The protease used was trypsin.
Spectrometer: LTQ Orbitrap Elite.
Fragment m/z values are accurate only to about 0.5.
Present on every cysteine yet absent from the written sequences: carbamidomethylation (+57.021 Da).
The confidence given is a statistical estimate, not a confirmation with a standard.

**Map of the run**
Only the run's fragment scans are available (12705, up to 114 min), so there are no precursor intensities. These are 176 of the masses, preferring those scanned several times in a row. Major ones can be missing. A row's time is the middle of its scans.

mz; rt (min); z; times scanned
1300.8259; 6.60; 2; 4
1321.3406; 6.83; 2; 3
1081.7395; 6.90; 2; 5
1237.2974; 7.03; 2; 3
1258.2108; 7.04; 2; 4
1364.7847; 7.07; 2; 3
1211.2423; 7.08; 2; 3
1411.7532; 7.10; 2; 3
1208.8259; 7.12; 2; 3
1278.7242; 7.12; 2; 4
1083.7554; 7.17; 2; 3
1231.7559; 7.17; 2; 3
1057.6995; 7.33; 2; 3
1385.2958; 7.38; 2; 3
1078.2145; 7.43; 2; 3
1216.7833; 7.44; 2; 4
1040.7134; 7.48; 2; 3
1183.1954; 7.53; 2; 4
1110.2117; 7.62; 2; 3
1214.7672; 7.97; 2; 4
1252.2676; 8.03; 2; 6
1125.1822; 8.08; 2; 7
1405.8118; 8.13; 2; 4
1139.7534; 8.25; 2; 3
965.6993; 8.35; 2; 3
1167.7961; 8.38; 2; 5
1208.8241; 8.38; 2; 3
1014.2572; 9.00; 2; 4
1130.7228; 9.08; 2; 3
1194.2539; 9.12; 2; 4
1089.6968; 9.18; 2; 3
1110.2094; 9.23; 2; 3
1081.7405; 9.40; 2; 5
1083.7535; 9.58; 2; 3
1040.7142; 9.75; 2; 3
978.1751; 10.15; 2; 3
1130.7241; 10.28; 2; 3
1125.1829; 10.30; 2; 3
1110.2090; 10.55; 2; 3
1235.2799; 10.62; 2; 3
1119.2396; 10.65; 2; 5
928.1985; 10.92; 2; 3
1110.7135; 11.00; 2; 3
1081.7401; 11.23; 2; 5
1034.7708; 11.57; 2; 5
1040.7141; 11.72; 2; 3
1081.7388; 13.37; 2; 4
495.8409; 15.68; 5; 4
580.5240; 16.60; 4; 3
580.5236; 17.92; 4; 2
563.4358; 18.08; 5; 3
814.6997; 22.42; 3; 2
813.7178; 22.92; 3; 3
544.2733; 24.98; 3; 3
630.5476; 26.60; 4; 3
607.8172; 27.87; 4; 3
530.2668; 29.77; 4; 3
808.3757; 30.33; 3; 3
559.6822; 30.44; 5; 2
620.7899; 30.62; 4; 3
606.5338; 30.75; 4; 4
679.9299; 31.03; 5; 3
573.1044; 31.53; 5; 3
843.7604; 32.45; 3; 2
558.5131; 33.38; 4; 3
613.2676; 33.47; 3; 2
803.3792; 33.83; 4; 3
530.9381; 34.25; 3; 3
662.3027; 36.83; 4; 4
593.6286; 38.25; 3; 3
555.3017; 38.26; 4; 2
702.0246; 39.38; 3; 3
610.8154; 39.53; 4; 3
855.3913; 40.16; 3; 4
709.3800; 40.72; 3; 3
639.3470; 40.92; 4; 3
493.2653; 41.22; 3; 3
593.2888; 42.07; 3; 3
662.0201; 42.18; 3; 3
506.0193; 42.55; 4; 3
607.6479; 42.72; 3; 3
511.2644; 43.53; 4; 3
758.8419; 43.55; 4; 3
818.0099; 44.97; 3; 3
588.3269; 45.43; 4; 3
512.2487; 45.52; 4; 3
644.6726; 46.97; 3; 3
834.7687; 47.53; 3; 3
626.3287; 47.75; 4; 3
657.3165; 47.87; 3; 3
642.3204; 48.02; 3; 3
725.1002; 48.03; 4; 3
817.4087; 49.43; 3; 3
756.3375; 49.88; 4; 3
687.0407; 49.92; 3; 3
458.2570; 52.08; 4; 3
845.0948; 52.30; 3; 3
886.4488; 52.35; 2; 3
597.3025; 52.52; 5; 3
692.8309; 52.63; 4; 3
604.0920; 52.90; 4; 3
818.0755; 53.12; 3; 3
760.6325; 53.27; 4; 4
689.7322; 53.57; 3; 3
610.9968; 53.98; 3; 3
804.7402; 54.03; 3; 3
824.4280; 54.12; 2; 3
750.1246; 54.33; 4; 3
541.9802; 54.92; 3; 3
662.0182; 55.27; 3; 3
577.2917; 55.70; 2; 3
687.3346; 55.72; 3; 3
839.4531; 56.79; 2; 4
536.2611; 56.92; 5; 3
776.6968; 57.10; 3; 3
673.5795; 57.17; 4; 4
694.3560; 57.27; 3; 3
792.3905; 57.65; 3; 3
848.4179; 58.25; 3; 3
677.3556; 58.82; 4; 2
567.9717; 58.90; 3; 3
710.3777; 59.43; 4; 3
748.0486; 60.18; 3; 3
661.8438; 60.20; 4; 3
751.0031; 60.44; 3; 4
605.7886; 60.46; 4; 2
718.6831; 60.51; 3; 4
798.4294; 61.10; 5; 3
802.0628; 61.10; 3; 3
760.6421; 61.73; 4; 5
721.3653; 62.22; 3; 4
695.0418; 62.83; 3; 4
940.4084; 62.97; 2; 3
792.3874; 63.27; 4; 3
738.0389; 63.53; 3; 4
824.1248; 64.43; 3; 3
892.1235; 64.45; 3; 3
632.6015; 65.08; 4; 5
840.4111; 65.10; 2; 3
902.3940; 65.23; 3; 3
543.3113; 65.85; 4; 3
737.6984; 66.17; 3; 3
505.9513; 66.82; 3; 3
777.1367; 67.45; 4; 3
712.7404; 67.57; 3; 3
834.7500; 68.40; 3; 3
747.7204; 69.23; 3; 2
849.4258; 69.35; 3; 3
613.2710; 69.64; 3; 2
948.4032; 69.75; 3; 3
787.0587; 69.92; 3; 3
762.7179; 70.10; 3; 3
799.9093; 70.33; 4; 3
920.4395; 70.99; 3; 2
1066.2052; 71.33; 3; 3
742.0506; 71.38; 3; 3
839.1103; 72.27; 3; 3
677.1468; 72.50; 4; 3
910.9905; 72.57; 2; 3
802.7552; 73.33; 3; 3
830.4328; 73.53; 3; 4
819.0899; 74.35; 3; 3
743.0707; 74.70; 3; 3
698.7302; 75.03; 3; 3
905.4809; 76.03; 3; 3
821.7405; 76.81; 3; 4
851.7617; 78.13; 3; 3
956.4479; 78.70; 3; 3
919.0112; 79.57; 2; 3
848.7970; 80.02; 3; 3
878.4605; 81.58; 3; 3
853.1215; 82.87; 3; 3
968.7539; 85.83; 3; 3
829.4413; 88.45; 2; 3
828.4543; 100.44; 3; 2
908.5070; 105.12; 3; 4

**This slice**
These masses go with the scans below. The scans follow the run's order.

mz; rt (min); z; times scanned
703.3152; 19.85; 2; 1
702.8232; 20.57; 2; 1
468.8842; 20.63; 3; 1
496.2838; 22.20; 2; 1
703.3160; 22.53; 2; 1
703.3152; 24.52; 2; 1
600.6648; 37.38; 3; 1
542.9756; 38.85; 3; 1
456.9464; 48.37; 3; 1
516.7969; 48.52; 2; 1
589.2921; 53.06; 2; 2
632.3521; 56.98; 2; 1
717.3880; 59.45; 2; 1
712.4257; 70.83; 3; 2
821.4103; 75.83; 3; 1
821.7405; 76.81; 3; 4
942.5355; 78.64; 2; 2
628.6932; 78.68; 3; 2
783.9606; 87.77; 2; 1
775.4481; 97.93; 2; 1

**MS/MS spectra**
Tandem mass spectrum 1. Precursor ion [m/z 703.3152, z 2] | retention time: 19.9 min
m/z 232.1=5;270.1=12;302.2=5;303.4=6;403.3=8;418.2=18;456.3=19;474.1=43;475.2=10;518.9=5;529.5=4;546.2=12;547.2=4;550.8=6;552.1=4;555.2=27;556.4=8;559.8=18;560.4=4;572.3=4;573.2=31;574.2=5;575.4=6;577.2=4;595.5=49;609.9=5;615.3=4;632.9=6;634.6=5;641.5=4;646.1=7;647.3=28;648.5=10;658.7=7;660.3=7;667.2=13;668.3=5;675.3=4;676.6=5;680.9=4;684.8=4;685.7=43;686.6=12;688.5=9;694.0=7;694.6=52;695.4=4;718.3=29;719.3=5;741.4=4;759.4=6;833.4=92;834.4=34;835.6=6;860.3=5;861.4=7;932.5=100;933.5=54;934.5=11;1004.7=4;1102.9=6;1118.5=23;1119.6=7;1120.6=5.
Peak identities: 232.1: y2 +GR; 418.2: y4 +DA; 546.2: y5 +Q; 647.3: y6 +T; 718.3: y7 +A; 833.4: y8 +D; 932.5: y9 +V; 1118.5: y11 +N[+0.9840]A; 559.8: y11^2; 595.5: y12^2 +A; 403.3: b4; 474.1: b5 +A; 573.2: b6 +V; 759.4: b8 +DA; 860.3: b9 +T; 270.1: b3-H2O; 555.2: b6-H2O; 660.3: a7; 694.6: precursor-H2O^2; 475.2: b5 13C; 547.2: y5 13C; 574.2: b6 13C; 648.5: y6 13C; 719.3: y7 13C; 834.4: y8 13C; 933.5: y9 13C; 1119.6: y11 13C
Candidates: {"DTAN[+0.9840]AVDATQDAGR": "98%"}

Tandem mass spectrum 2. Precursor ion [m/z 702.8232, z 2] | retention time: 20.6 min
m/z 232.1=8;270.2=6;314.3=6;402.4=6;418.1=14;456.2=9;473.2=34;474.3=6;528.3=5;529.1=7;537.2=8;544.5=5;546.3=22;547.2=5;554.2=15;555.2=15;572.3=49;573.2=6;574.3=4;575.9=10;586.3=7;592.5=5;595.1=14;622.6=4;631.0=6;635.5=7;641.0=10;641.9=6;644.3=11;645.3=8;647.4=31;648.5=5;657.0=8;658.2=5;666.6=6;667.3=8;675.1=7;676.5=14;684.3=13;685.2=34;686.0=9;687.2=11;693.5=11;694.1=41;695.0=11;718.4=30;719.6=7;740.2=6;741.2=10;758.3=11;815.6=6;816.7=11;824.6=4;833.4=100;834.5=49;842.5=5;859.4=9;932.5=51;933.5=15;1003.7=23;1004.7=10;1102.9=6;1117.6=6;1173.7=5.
Relative to scan 1, the neutral mass is about 0.98 Da lighter. The peaks in common include scan 1's y2, y4, y5, y6, y7, y8, y9 and y12^2.
Peak identities: 232.1: y2 +GR; 418.1: y4 +DA; 546.3: y5 +Q; 647.4: y6 +T; 718.4: y7 +A; 833.4: y8 +D; 932.5: y9 +V; 1003.7: y10 +A; 1117.6: y11 +N; 595.1: y12^2 +A; 473.2: b5; 572.3: b6 +V; 758.3: b8 +DA; 859.4: b9 +T; 1173.7: b12 +QDA; 528.3: y5-H2O; 270.2: b3-H2O; 456.2: b5-NH3; 554.2: b6-H2O; 555.2: b6-NH3; 842.5: b9-NH3; 694.1: precursor-H2O^2; 474.3: b5 13C; 547.2: y5 13C; 573.2: b6 13C; 648.5: y6 13C; 719.6: y7 13C; 834.5: y8 13C; 933.5: y9 13C; 1004.7: y10 13C
Candidates: {"DTANAVDATQDAGR": "99%"}

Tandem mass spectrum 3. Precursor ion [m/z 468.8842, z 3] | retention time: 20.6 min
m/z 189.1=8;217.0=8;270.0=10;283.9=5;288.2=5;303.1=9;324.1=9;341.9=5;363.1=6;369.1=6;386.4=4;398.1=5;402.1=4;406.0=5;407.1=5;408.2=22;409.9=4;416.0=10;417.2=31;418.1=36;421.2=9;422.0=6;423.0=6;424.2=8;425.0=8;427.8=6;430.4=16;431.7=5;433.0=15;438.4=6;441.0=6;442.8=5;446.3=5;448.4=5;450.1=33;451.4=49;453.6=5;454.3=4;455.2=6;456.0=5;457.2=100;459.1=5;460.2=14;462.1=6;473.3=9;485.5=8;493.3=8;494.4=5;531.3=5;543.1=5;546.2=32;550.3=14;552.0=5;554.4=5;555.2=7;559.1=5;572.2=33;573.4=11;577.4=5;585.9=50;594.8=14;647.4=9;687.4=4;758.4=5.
Same neutral mass as scan 2, at another charge and at about the same time. Shared peaks include scan 2's b6, b8, y4, y5 and y12^2.
Peak identities: 303.1: y3 +AGR; 418.1: y4 +D; 546.2: y5 +Q; 324.1: y6^2 +T; 417.2: y8^2 +DA; 594.8: y12^2; 217.0: b2 +DT; 288.2: b3 +A; 402.1: b4 +N; 572.2: b6 +AV; 687.4: b7 +D; 758.4: b8 +A; 430.4: b9^2 +T; 408.2: y8-H2O^2; 550.3: y11-H2O^2; 585.9: y12-H2O^2; 270.0: b3-H2O; 455.2: b5-H2O; 555.2: b6-NH3; 421.2: b9-H2O^2; 189.1: a2; 573.4: b6 13C
Candidates: {"DTANAVDATQDAGR": "99%"}

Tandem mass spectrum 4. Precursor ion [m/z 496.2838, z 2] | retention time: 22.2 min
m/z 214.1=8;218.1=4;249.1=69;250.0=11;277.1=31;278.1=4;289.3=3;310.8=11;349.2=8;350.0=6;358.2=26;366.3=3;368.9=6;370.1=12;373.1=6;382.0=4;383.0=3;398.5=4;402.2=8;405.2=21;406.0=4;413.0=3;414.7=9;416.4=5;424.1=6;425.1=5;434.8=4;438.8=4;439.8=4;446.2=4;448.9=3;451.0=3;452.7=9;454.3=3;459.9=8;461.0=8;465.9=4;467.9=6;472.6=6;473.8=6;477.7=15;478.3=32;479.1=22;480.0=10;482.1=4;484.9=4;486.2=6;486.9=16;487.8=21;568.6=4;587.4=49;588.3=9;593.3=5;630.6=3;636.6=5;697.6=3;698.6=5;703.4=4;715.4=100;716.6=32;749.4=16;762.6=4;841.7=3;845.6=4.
Peak identities: 218.1: y2 +AK; 289.3: y3 +A; 402.2: y4 +I; 587.4: y6 +GQ; 715.4: y7 +Q; 358.2: y7^2; 414.7: y8^2 +I; 277.1: b2 +YI; 405.2: b3 +Q; 703.4: b6 +GQI; 249.1: a2; 406.0: b3 13C; 588.3: y6 13C; 716.6: y7 13C
Candidates: {"YIQGQIAAK": "99%"}

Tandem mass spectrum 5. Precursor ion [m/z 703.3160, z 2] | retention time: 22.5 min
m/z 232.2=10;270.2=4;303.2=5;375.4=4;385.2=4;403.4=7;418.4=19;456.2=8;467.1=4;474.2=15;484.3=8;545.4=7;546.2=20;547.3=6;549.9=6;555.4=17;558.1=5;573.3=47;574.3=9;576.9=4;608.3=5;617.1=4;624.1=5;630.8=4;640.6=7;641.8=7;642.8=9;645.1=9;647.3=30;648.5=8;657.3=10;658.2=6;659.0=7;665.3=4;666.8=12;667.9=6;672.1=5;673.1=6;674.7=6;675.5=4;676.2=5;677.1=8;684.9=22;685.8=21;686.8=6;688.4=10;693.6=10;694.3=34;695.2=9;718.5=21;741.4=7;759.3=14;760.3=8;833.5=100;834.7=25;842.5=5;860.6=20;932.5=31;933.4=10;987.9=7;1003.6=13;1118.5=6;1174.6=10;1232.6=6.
Same precursor as scan 1, but 3 min later. Recurring here: scan 1's y2, y4, y5, y6, y7, y8, y9 and y11.
Peak identities: 232.2: y2 +GR; 303.2: y3 +A; 418.4: y4 +D; 546.2: y5 +Q; 647.3: y6 +T; 718.5: y7 +A; 833.5: y8 +D; 932.5: y9 +V; 1003.6: y10 +A; 1118.5: y11 +N[+0.9840]; 403.4: b4; 474.2: b5 +A; 573.3: b6 +V; 688.4: b7 +D; 759.3: b8 +A; 860.6: b9 +T; 1174.6: b12 +QDA; 270.2: b3-H2O; 385.2: b4-H2O; 456.2: b5-H2O; 555.4: b6-H2O; 741.4: b8-H2O; 842.5: b9-H2O; 375.4: a4; 545.4: a6; 694.3: precursor-H2O^2; 547.3: y5 13C; 574.3: b6 13C; 648.5: y6 13C; 760.3: b8 13C; 933.4: y9 13C
Candidates: {"DTAN[+0.9840]AVDATQDAGR": "98%"}

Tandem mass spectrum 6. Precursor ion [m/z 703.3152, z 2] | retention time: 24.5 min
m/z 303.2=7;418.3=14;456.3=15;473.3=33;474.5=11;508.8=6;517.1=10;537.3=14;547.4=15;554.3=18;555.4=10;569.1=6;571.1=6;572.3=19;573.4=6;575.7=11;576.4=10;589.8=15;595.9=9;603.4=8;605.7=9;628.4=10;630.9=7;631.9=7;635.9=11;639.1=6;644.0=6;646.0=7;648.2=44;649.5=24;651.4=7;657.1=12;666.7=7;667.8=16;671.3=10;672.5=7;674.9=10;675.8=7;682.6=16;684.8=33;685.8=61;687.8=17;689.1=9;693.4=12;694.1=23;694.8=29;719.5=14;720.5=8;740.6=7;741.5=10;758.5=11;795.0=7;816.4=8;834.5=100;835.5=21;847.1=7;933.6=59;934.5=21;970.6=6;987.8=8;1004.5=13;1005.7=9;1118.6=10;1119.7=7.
Same precursor as scan 5, but 2 min later. A modification may sit on another residue here, which would move the fragments between the two sites. The peaks in common include scan 5's y3, y4 and y11.
Peak identities: 303.2: y3 +AGR; 418.3: y4 +D; 547.4: y5 +Q[+0.9840]; 648.2: y6 +T; 719.5: y7 +A; 834.5: y8 +D; 933.6: y9 +V; 1004.5: y10 +A; 1118.6: y11 +N; 646.0: y13^2 +TA; 473.3: b5; 572.3: b6 +V; 758.5: b8 +DA; 816.4: y8-H2O; 456.3: b5-NH3; 554.3: b6-H2O; 740.6: b8-H2O; 970.6: b10-H2O; 573.4: b6 13C; 720.5: y7 13C; 835.5: y8 13C; 934.5: y9 13C; 1005.7: y10 13C; 1119.7: y11 13C
Candidates: {"DTANAVDATQ[+0.9840]DAGR": "98%"}

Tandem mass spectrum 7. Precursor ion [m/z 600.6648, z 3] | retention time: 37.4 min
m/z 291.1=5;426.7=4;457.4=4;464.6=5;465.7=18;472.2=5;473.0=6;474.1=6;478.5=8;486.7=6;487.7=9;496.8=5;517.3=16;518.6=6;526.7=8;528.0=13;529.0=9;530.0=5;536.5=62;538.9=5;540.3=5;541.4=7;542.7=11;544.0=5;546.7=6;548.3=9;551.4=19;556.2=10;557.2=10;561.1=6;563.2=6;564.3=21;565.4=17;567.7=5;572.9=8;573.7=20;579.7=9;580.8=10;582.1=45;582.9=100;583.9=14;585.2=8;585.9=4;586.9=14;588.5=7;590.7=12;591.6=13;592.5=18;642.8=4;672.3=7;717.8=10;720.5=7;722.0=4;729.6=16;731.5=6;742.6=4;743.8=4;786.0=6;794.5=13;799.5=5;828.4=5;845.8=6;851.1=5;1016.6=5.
Peak identities: 517.3: y4; 588.5: y5 +A; 487.7: y8^2 +EQE; 536.5: y9^2 +P; 579.7: y10^2 +S; 794.5: y14^2; 851.1: y15^2 +I; 729.6: b7; 478.5: b9^2 +PE; 542.7: b10^2 +Q
Candidates: {"VIKTSLSPEQEAQLQ[+0.9840]K": "55%", "VIKTSLSPEQEAQ[+0.9840]LQK": "40%"}
The site of the modification is ambiguous.

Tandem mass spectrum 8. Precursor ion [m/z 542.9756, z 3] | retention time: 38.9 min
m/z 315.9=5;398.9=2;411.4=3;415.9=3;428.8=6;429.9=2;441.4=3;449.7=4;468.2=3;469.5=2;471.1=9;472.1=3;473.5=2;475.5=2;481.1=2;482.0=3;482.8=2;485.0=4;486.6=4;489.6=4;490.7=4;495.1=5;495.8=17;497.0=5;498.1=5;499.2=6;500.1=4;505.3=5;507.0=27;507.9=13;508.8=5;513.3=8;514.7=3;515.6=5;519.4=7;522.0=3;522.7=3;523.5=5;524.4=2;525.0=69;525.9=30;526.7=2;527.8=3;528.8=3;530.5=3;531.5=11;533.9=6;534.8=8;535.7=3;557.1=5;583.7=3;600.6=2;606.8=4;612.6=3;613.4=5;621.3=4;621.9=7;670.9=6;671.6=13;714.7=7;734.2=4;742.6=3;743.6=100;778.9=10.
Peak identities: 495.8: y14^3; 778.9: y15^2 +A
Candidates: {"AAGSVEPEKVAEALKK": "45%"}

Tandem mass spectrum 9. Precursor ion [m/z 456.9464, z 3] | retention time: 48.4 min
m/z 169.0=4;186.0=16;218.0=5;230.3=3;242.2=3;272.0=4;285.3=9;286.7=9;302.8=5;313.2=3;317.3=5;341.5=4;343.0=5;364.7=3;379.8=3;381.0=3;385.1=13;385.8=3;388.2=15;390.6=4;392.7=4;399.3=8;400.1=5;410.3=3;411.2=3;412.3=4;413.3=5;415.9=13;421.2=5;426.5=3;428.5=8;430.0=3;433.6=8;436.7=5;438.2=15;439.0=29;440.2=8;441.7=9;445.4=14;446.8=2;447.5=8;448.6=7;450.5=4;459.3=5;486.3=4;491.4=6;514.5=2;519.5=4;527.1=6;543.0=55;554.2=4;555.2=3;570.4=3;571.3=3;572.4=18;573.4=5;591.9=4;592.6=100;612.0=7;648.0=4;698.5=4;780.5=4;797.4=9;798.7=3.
Peak identities: 317.3: y3 +VAK; 388.2: y4 +A; 459.3: y5 +A; 572.4: y6 +L; 286.7: y6^2; 543.0: y11^2; 592.6: y12^2 +V; 438.2: y13^3 +Q; 186.0: b2 +GQ; 285.3: b3 +V; 797.4: b8; 399.3: b8^2; 573.4: y6 13C
Candidates: {"GQVLKGDVLAAVAK": "99%"}

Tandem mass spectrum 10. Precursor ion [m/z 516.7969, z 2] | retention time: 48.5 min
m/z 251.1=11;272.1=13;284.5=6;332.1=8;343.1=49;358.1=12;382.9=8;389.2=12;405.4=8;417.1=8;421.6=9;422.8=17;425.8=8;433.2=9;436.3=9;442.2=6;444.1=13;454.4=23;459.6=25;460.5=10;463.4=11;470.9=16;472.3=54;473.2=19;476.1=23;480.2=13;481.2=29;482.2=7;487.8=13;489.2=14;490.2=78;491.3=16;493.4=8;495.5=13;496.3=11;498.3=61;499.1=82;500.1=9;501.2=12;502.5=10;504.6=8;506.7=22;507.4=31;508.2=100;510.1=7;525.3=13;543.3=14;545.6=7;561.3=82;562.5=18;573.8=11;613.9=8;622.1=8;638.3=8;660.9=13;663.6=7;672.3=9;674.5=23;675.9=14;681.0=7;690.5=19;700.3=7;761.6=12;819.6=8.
Peak identities: 272.1: y2 +PR; 343.1: y3 +A; 490.2: y4 +F; 561.3: y5 +A; 674.5: y6 +L; 543.3: b6; 690.5: b7 +F; 761.6: b8 +A; 525.3: b6-H2O; 672.3: b7-H2O; 472.3: b5 or y4-H2O; 508.2: precursor-H2O^2; 491.3: y4 13C; 562.5: y5 13C
Candidates: {"LGSTLAFAPR": "99%"}

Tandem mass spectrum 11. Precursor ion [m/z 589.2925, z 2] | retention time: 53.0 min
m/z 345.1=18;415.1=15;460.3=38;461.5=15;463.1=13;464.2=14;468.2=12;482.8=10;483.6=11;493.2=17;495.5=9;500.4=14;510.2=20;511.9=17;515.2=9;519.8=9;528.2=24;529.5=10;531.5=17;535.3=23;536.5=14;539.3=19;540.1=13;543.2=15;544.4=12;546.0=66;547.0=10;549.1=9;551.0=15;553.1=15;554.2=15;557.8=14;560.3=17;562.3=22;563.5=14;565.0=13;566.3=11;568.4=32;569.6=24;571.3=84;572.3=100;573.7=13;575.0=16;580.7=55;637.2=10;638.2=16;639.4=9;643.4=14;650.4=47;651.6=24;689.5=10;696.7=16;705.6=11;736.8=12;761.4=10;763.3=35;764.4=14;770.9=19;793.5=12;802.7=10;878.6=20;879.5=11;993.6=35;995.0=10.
Peak identities: 464.2: y4; 535.3: y5 +A; 650.4: y6 +D; 763.3: y7 +L; 878.6: y8 +D; 993.6: y9 +D; 546.0: y10^2 +P; 415.1: b4; 528.2: b5 +L; 643.4: b6 +D; 510.2: b5-H2O; 580.7: precursor-H2O^2; 651.6: y6 13C; 764.4: y7 13C; 879.5: y8 13C
Candidates: {"SPDDLDAFVAK": "99%"}

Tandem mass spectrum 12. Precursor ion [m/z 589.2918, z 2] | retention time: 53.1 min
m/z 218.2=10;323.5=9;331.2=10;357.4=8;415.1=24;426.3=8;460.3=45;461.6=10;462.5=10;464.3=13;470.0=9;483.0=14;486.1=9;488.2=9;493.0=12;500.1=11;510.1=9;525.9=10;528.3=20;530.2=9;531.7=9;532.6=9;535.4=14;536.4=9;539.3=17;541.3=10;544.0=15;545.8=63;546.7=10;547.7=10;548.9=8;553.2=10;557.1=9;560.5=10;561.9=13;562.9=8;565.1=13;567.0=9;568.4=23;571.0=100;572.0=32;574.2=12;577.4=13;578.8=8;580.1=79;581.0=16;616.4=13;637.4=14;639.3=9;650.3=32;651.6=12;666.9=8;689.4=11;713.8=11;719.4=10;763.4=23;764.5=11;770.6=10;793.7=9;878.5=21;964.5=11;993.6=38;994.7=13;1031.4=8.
Same precursor as scan 11 and at about the same time. The peaks in common include scan 11's b5, y4, y5, y6, y7, y8, y9 and y10^2.
Peak identities: 218.2: y2 +AK; 464.3: y4 +FV; 535.4: y5 +A; 650.3: y6 +D; 763.4: y7 +L; 878.5: y8 +D; 993.6: y9 +D; 545.8: y10^2 +P; 415.1: b4; 528.3: b5 +L; 580.1: precursor-H2O^2; 764.5: y7 13C; 994.7: y9 13C
Candidates: {"SPDDLDAFVAK": "99%"}

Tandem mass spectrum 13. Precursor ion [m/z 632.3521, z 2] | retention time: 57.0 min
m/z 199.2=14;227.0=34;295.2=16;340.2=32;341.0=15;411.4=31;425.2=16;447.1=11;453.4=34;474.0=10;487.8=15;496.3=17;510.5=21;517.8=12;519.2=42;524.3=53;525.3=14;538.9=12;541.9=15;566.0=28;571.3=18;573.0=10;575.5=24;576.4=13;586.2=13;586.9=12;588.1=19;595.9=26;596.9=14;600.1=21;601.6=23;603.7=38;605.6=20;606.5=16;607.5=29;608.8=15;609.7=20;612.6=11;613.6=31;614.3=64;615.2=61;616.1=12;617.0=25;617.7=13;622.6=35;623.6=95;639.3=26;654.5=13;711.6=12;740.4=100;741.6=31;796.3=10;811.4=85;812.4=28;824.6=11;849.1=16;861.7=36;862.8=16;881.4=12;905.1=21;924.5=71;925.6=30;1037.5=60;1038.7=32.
Peak identities: 524.3: y4; 639.3: y5 +D; 740.4: y6 +T; 811.4: y7 +A; 924.5: y8 +L; 1037.5: y9 +I; 519.2: y9^2; 340.2: b3 +ILI; 453.4: b4 +L; 607.5: b6-H2O; 199.2: a2; 623.6: precursor-H2O^2; 525.3: y4 13C; 812.4: y7 13C; 925.6: y8 13C; 1038.7: y9 13C
Candidates: {"ILILATDGYER": "99%"}

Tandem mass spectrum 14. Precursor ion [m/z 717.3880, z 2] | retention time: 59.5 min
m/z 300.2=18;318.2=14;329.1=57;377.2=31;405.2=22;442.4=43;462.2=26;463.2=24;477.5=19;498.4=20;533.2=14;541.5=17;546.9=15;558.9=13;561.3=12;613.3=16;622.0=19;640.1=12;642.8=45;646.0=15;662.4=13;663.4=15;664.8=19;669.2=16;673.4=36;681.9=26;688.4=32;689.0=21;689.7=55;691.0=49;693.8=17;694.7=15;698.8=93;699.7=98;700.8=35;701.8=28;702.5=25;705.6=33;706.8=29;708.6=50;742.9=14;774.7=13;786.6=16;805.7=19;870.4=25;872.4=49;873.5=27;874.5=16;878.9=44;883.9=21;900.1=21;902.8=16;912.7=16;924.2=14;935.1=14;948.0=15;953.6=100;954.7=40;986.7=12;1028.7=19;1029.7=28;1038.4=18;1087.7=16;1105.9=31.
Peak identities: 329.1: y3 +PGR; 442.4: y4 +L; 541.5: y5 +V; 953.6: y9; 477.5: y9^2; 558.9: y10^2 +Y; 318.2: b3 +TSE; 300.2: b3-H2O; 673.4: b6-H2O; 708.6: precursor-H2O^2; 954.7: y9 13C
Candidates: {"TSEYPLTTVLPGR": "85%"}

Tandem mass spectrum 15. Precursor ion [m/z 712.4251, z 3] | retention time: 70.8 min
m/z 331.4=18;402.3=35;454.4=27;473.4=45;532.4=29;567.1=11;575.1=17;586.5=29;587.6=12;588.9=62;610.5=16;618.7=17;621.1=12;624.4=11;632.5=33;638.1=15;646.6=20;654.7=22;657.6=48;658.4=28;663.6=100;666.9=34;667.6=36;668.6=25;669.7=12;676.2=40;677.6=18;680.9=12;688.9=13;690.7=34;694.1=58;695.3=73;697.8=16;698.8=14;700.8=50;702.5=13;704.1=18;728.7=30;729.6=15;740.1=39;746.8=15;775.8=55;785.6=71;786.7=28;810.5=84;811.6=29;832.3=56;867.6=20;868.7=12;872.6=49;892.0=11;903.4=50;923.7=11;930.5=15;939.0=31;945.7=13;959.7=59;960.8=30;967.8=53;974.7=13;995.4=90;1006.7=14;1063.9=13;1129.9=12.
Peak identities: 331.4: y3 +AIK; 402.3: y4 +A; 473.4: y5 +A; 586.5: y6 +L; 657.6: y7 +A; 728.7: y8 +A; 785.6: y9 +G; 872.6: y10 +S; 959.7: y11 +S; 1129.9: y13 +GI; 663.6: y15^2 +PV; 810.5: b8; 454.4: b9^2 +P; 1006.7: b10 +V; 1063.9: b11 +G; 532.4: b11^2; 588.9: b12^2 +I; 632.5: b13^2 +S; 676.2: b14^2 +S; 740.1: b16^2 +GA; 775.8: b17^2 +A; 832.3: b18^2 +L; 867.6: b19^2 +A; 903.4: b20^2 +A; 939.0: b21^2 +A; 995.4: b22^2 +I; 587.6: y6 13C; 729.6: y8 13C; 786.7: y9 13C; 811.6: b8 13C; 960.8: y11 13C
Candidates: {"LAARLEGVPVGISSGAALAAAIK": "99%"}

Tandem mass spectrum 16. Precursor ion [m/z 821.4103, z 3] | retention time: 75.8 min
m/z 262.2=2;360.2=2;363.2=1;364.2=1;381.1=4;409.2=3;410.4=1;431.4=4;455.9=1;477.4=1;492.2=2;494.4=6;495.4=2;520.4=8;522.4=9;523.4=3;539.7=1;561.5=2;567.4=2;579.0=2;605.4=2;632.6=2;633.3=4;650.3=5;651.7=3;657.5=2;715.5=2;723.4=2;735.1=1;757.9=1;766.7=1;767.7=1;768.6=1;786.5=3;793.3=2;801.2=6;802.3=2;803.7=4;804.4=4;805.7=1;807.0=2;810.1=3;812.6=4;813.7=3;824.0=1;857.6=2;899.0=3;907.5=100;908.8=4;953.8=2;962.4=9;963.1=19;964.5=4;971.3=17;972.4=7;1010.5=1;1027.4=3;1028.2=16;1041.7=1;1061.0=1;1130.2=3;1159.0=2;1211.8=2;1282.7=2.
Peak identities: 715.5: y13^2; 801.2: y15^2 +NG; 971.3: y18^2 +QPD; 1027.4: y19^2 +I; 262.2: b3 +GFG; 409.2: b4 +F; 522.4: b5 +I; 650.3: b6 +Q; 657.5: y6-NH3; 520.4: y9-H2O^2; 633.3: b6-NH3; 962.4: y18-H2O^2 or y18-NH3^2; 523.4: b5 13C
Candidates: {"GFGFIQPDNGGTDVFVHISAVER": "90%"}

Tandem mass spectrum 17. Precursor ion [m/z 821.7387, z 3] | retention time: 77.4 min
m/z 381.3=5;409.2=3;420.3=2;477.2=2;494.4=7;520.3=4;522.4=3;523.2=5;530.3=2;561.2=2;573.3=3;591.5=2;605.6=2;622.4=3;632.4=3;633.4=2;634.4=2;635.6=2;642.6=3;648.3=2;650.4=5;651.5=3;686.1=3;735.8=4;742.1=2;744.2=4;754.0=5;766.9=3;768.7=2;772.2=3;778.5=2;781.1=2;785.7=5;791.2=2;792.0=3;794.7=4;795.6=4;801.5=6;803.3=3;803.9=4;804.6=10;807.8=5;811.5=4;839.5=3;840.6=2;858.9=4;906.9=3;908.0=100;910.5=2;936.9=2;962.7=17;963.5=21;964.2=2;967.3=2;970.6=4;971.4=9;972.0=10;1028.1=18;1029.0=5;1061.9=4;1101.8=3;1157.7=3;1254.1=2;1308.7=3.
Compared with scan 16, this peptide measures about 0.99 Da heavier. Recurring here: scan 16's b4, b5, b6, y15^2 and y18^2.
Peak identities: 561.2: y5; 811.5: y7 +HI; 910.5: y8 +V; 801.5: y15^2; 858.9: y16^2 +D; 971.4: y18^2 +QP; 1028.1: y19^2 +I; 409.2: b4; 522.4: b5 +I; 650.4: b6 +Q; 962.7: y18-H2O^2; 632.4: b6-H2O; 651.5: b6 13C
Candidates: {"GFGFIQPDN[+0.9840]GGTDVFVHISAVER": "60%"}

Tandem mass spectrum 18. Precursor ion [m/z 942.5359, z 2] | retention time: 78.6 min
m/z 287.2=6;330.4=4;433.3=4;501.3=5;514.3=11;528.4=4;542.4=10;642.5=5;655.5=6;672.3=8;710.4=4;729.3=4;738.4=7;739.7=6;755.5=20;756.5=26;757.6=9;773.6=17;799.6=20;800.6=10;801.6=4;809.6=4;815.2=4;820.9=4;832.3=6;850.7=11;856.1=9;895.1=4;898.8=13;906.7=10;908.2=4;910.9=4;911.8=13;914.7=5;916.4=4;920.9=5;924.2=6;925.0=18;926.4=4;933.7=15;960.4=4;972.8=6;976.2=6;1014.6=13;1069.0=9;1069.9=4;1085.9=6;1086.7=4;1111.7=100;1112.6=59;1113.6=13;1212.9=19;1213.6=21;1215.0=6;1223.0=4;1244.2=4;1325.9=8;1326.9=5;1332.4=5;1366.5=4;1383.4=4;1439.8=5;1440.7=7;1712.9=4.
Peak identities: 799.6: y7; 1014.6: y9 +SQ; 1111.7: y10 +P; 1212.9: y11 +T; 1325.9: y12 +L; 1439.8: y13 +N; 850.7: y15^2 +FL; 773.6: b7; 1085.9: b10 +PSQ; 542.4: b5-NH3; 655.5: b6-NH3; 755.5: b7-H2O; 756.5: b7-NH3; 933.7: precursor-H2O^2; 757.6: b7-NH3 13C; 800.6: y7 13C; 1086.7: b10 13C; 1112.6: y10 13C; 1326.9: y12 13C
Candidates: {"IAFLNLTPSQPTVDVLR": "90%"}

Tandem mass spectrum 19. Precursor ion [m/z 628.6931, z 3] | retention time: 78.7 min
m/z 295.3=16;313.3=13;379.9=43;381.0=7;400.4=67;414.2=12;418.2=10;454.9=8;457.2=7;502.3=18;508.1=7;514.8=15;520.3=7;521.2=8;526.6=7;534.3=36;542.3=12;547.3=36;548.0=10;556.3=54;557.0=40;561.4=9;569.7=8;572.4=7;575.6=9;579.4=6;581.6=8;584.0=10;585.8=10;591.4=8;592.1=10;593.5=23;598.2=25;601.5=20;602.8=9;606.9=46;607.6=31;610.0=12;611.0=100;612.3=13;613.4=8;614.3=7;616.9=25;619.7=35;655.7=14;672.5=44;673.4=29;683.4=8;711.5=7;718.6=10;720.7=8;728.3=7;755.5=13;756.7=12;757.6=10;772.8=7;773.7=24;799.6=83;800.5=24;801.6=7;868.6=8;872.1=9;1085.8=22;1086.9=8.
Same neutral mass as scan 18, at another charge and at about the same time. Recurring here: scan 18's b7, b10 and y7.
Peak identities: 502.3: y4; 601.5: y5 +V; 799.6: y7 +PT; 400.4: y7^2; 508.1: y9^2 +SQ; 556.3: y10^2 +P; 606.9: y11^2 +T; 720.7: y13^2 +NL; 672.5: b6; 773.7: b7 +T; 1085.8: b10 +PSQ; 592.1: b11^2 +P; 711.5: y13-H2O^2; 542.3: b5-NH3; 755.5: b7-H2O; 534.3: b10-H2O^2; 800.5: y7 13C; 1086.9: b10 13C
Candidates: {"IAFLNLTPSQPTVDVLR": "90%"}

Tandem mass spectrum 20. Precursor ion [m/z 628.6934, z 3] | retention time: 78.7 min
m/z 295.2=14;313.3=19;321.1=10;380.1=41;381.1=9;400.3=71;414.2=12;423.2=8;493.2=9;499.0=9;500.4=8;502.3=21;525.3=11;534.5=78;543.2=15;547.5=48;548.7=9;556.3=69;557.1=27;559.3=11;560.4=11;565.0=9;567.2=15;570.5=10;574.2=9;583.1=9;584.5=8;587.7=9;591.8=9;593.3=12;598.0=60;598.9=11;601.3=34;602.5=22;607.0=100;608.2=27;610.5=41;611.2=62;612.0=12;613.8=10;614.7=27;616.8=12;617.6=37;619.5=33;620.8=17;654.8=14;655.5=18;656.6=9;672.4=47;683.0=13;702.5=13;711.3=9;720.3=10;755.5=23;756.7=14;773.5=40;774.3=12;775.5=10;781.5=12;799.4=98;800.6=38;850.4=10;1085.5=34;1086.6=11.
The same precursor as scan 19 and at about the same time. Recurring here: scan 19's b11^2, y4, y5, y7, y7^2, y10^2, y11^2 and y13^2.
Peak identities: 502.3: y4; 601.3: y5 +V; 702.5: y6 +T; 799.4: y7 +P; 400.3: y7^2; 556.3: y10^2 +PSQ; 607.0: y11^2 +T; 720.3: y13^2 +NL; 850.4: y15^2 +FL; 559.3: b5; 672.4: b6 +L; 773.5: b7 +T; 1085.5: b10 +PSQ; 543.2: b10^2; 591.8: b11^2 +P; 755.5: b7-H2O; 534.5: b10-H2O^2; 683.0: b13-H2O^2; 774.3: b7 13C; 800.6: y7 13C; 1086.6: b10 13C
Candidates: {"IAFLNLTPSQPTVDVLR": "99%"}

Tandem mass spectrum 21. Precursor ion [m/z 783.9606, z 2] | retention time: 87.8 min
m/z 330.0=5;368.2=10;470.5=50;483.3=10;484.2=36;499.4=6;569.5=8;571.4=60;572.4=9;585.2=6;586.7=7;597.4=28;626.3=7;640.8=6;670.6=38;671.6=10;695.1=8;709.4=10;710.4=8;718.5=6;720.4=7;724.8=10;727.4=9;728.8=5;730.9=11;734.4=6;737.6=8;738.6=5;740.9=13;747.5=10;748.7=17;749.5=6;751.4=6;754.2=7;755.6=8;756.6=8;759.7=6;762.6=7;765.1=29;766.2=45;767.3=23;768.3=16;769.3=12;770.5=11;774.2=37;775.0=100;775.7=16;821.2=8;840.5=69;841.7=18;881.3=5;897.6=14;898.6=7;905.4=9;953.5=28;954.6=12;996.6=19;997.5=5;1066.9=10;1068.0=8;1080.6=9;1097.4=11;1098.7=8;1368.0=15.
Peak identities: 470.5: y4; 571.4: y5 +T; 670.6: y6 +V; 840.5: y8 +GL; 953.5: y9 +L; 1066.9: y10 +L; 1368.0: y13 +ADD; 727.4: b7; 897.6: b9 +GL; 996.6: b10 +V; 1097.4: b11 +T; 368.2: b4-H2O; 483.3: b5-H2O; 484.2: b5-NH3; 597.4: b6-NH3; 709.4: b7-H2O; 1080.6: b11-NH3; 775.0: precursor-H2O^2; 572.4: y5 13C; 671.6: y6 13C; 898.6: b9 13C; 954.6: y9 13C; 997.5: b10 13C; 1068.0: y10 13C
Candidates: {"QAADDLLGLVTPILK": "99%"}

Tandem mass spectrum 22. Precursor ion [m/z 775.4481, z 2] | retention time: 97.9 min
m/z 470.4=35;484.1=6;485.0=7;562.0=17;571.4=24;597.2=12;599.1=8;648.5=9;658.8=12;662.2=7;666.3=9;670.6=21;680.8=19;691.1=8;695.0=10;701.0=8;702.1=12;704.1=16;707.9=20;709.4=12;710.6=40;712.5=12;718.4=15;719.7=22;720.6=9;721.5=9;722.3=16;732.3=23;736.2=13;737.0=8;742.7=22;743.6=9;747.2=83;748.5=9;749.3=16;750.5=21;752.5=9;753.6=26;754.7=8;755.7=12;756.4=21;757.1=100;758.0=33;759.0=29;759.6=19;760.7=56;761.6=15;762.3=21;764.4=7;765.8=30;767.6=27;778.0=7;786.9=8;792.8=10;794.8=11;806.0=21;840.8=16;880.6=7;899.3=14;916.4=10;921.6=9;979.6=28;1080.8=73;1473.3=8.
Compared with scan 21, this peptide measures about 17.03 Da lighter. Recurring here: scan 21's y4, y5, y6 and y8. Shifted by that mass: that scan's b7 to 710.6, b9 to 880.6, b10 to 979.6, b11 to 1080.8.
Peak identities: 470.4: y4; 571.4: y5 +T; 670.6: y6 +V; 840.8: y8 +GL; 484.1: b5; 597.2: b6 +L; 710.6: b7 +L; 767.6: b8 +G; 880.6: b9 +L; 979.6: b10 +V; 1080.8: b11 +T; 750.5: b8-NH3
Candidates: {"[-17.0265]-QAADDLLGLVTPILK": "99%"}

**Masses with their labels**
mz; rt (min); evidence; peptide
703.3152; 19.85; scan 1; DTAN[+0.9840]AVDATQDAGR
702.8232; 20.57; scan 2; DTANAVDATQDAGR
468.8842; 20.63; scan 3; DTANAVDATQDAGR
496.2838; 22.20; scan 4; YIQGQIAAK
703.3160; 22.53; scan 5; DTAN[+0.9840]AVDATQDAGR
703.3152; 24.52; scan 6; DTANAVDATQ[+0.9840]DAGR
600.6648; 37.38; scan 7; VIKTSLSPEQEAQLQ[+0.9840]K (site uncertain)
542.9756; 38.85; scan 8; AAGSVEPEKVAEALKK (only a guess)
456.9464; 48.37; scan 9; GQVLKGDVLAAVAK
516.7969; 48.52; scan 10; LGSTLAFAPR
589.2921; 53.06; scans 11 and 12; SPDDLDAFVAK
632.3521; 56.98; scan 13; ILILATDGYER
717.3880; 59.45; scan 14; TSEYPLTTVLPGR
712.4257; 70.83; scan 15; LAARLEGVPVGISSGAALAAAIK
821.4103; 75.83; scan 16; GFGFIQPDNGGTDVFVHISAVER
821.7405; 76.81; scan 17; GFGFIQPDN[+0.9840]GGTDVFVHISAVER (uncertain)
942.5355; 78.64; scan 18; IAFLNLTPSQPTVDVLR
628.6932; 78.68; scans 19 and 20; IAFLNLTPSQPTVDVLR
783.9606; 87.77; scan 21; QAADDLLGLVTPILK
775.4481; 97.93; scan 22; [-17.0265]-QAADDLLGLVTPILK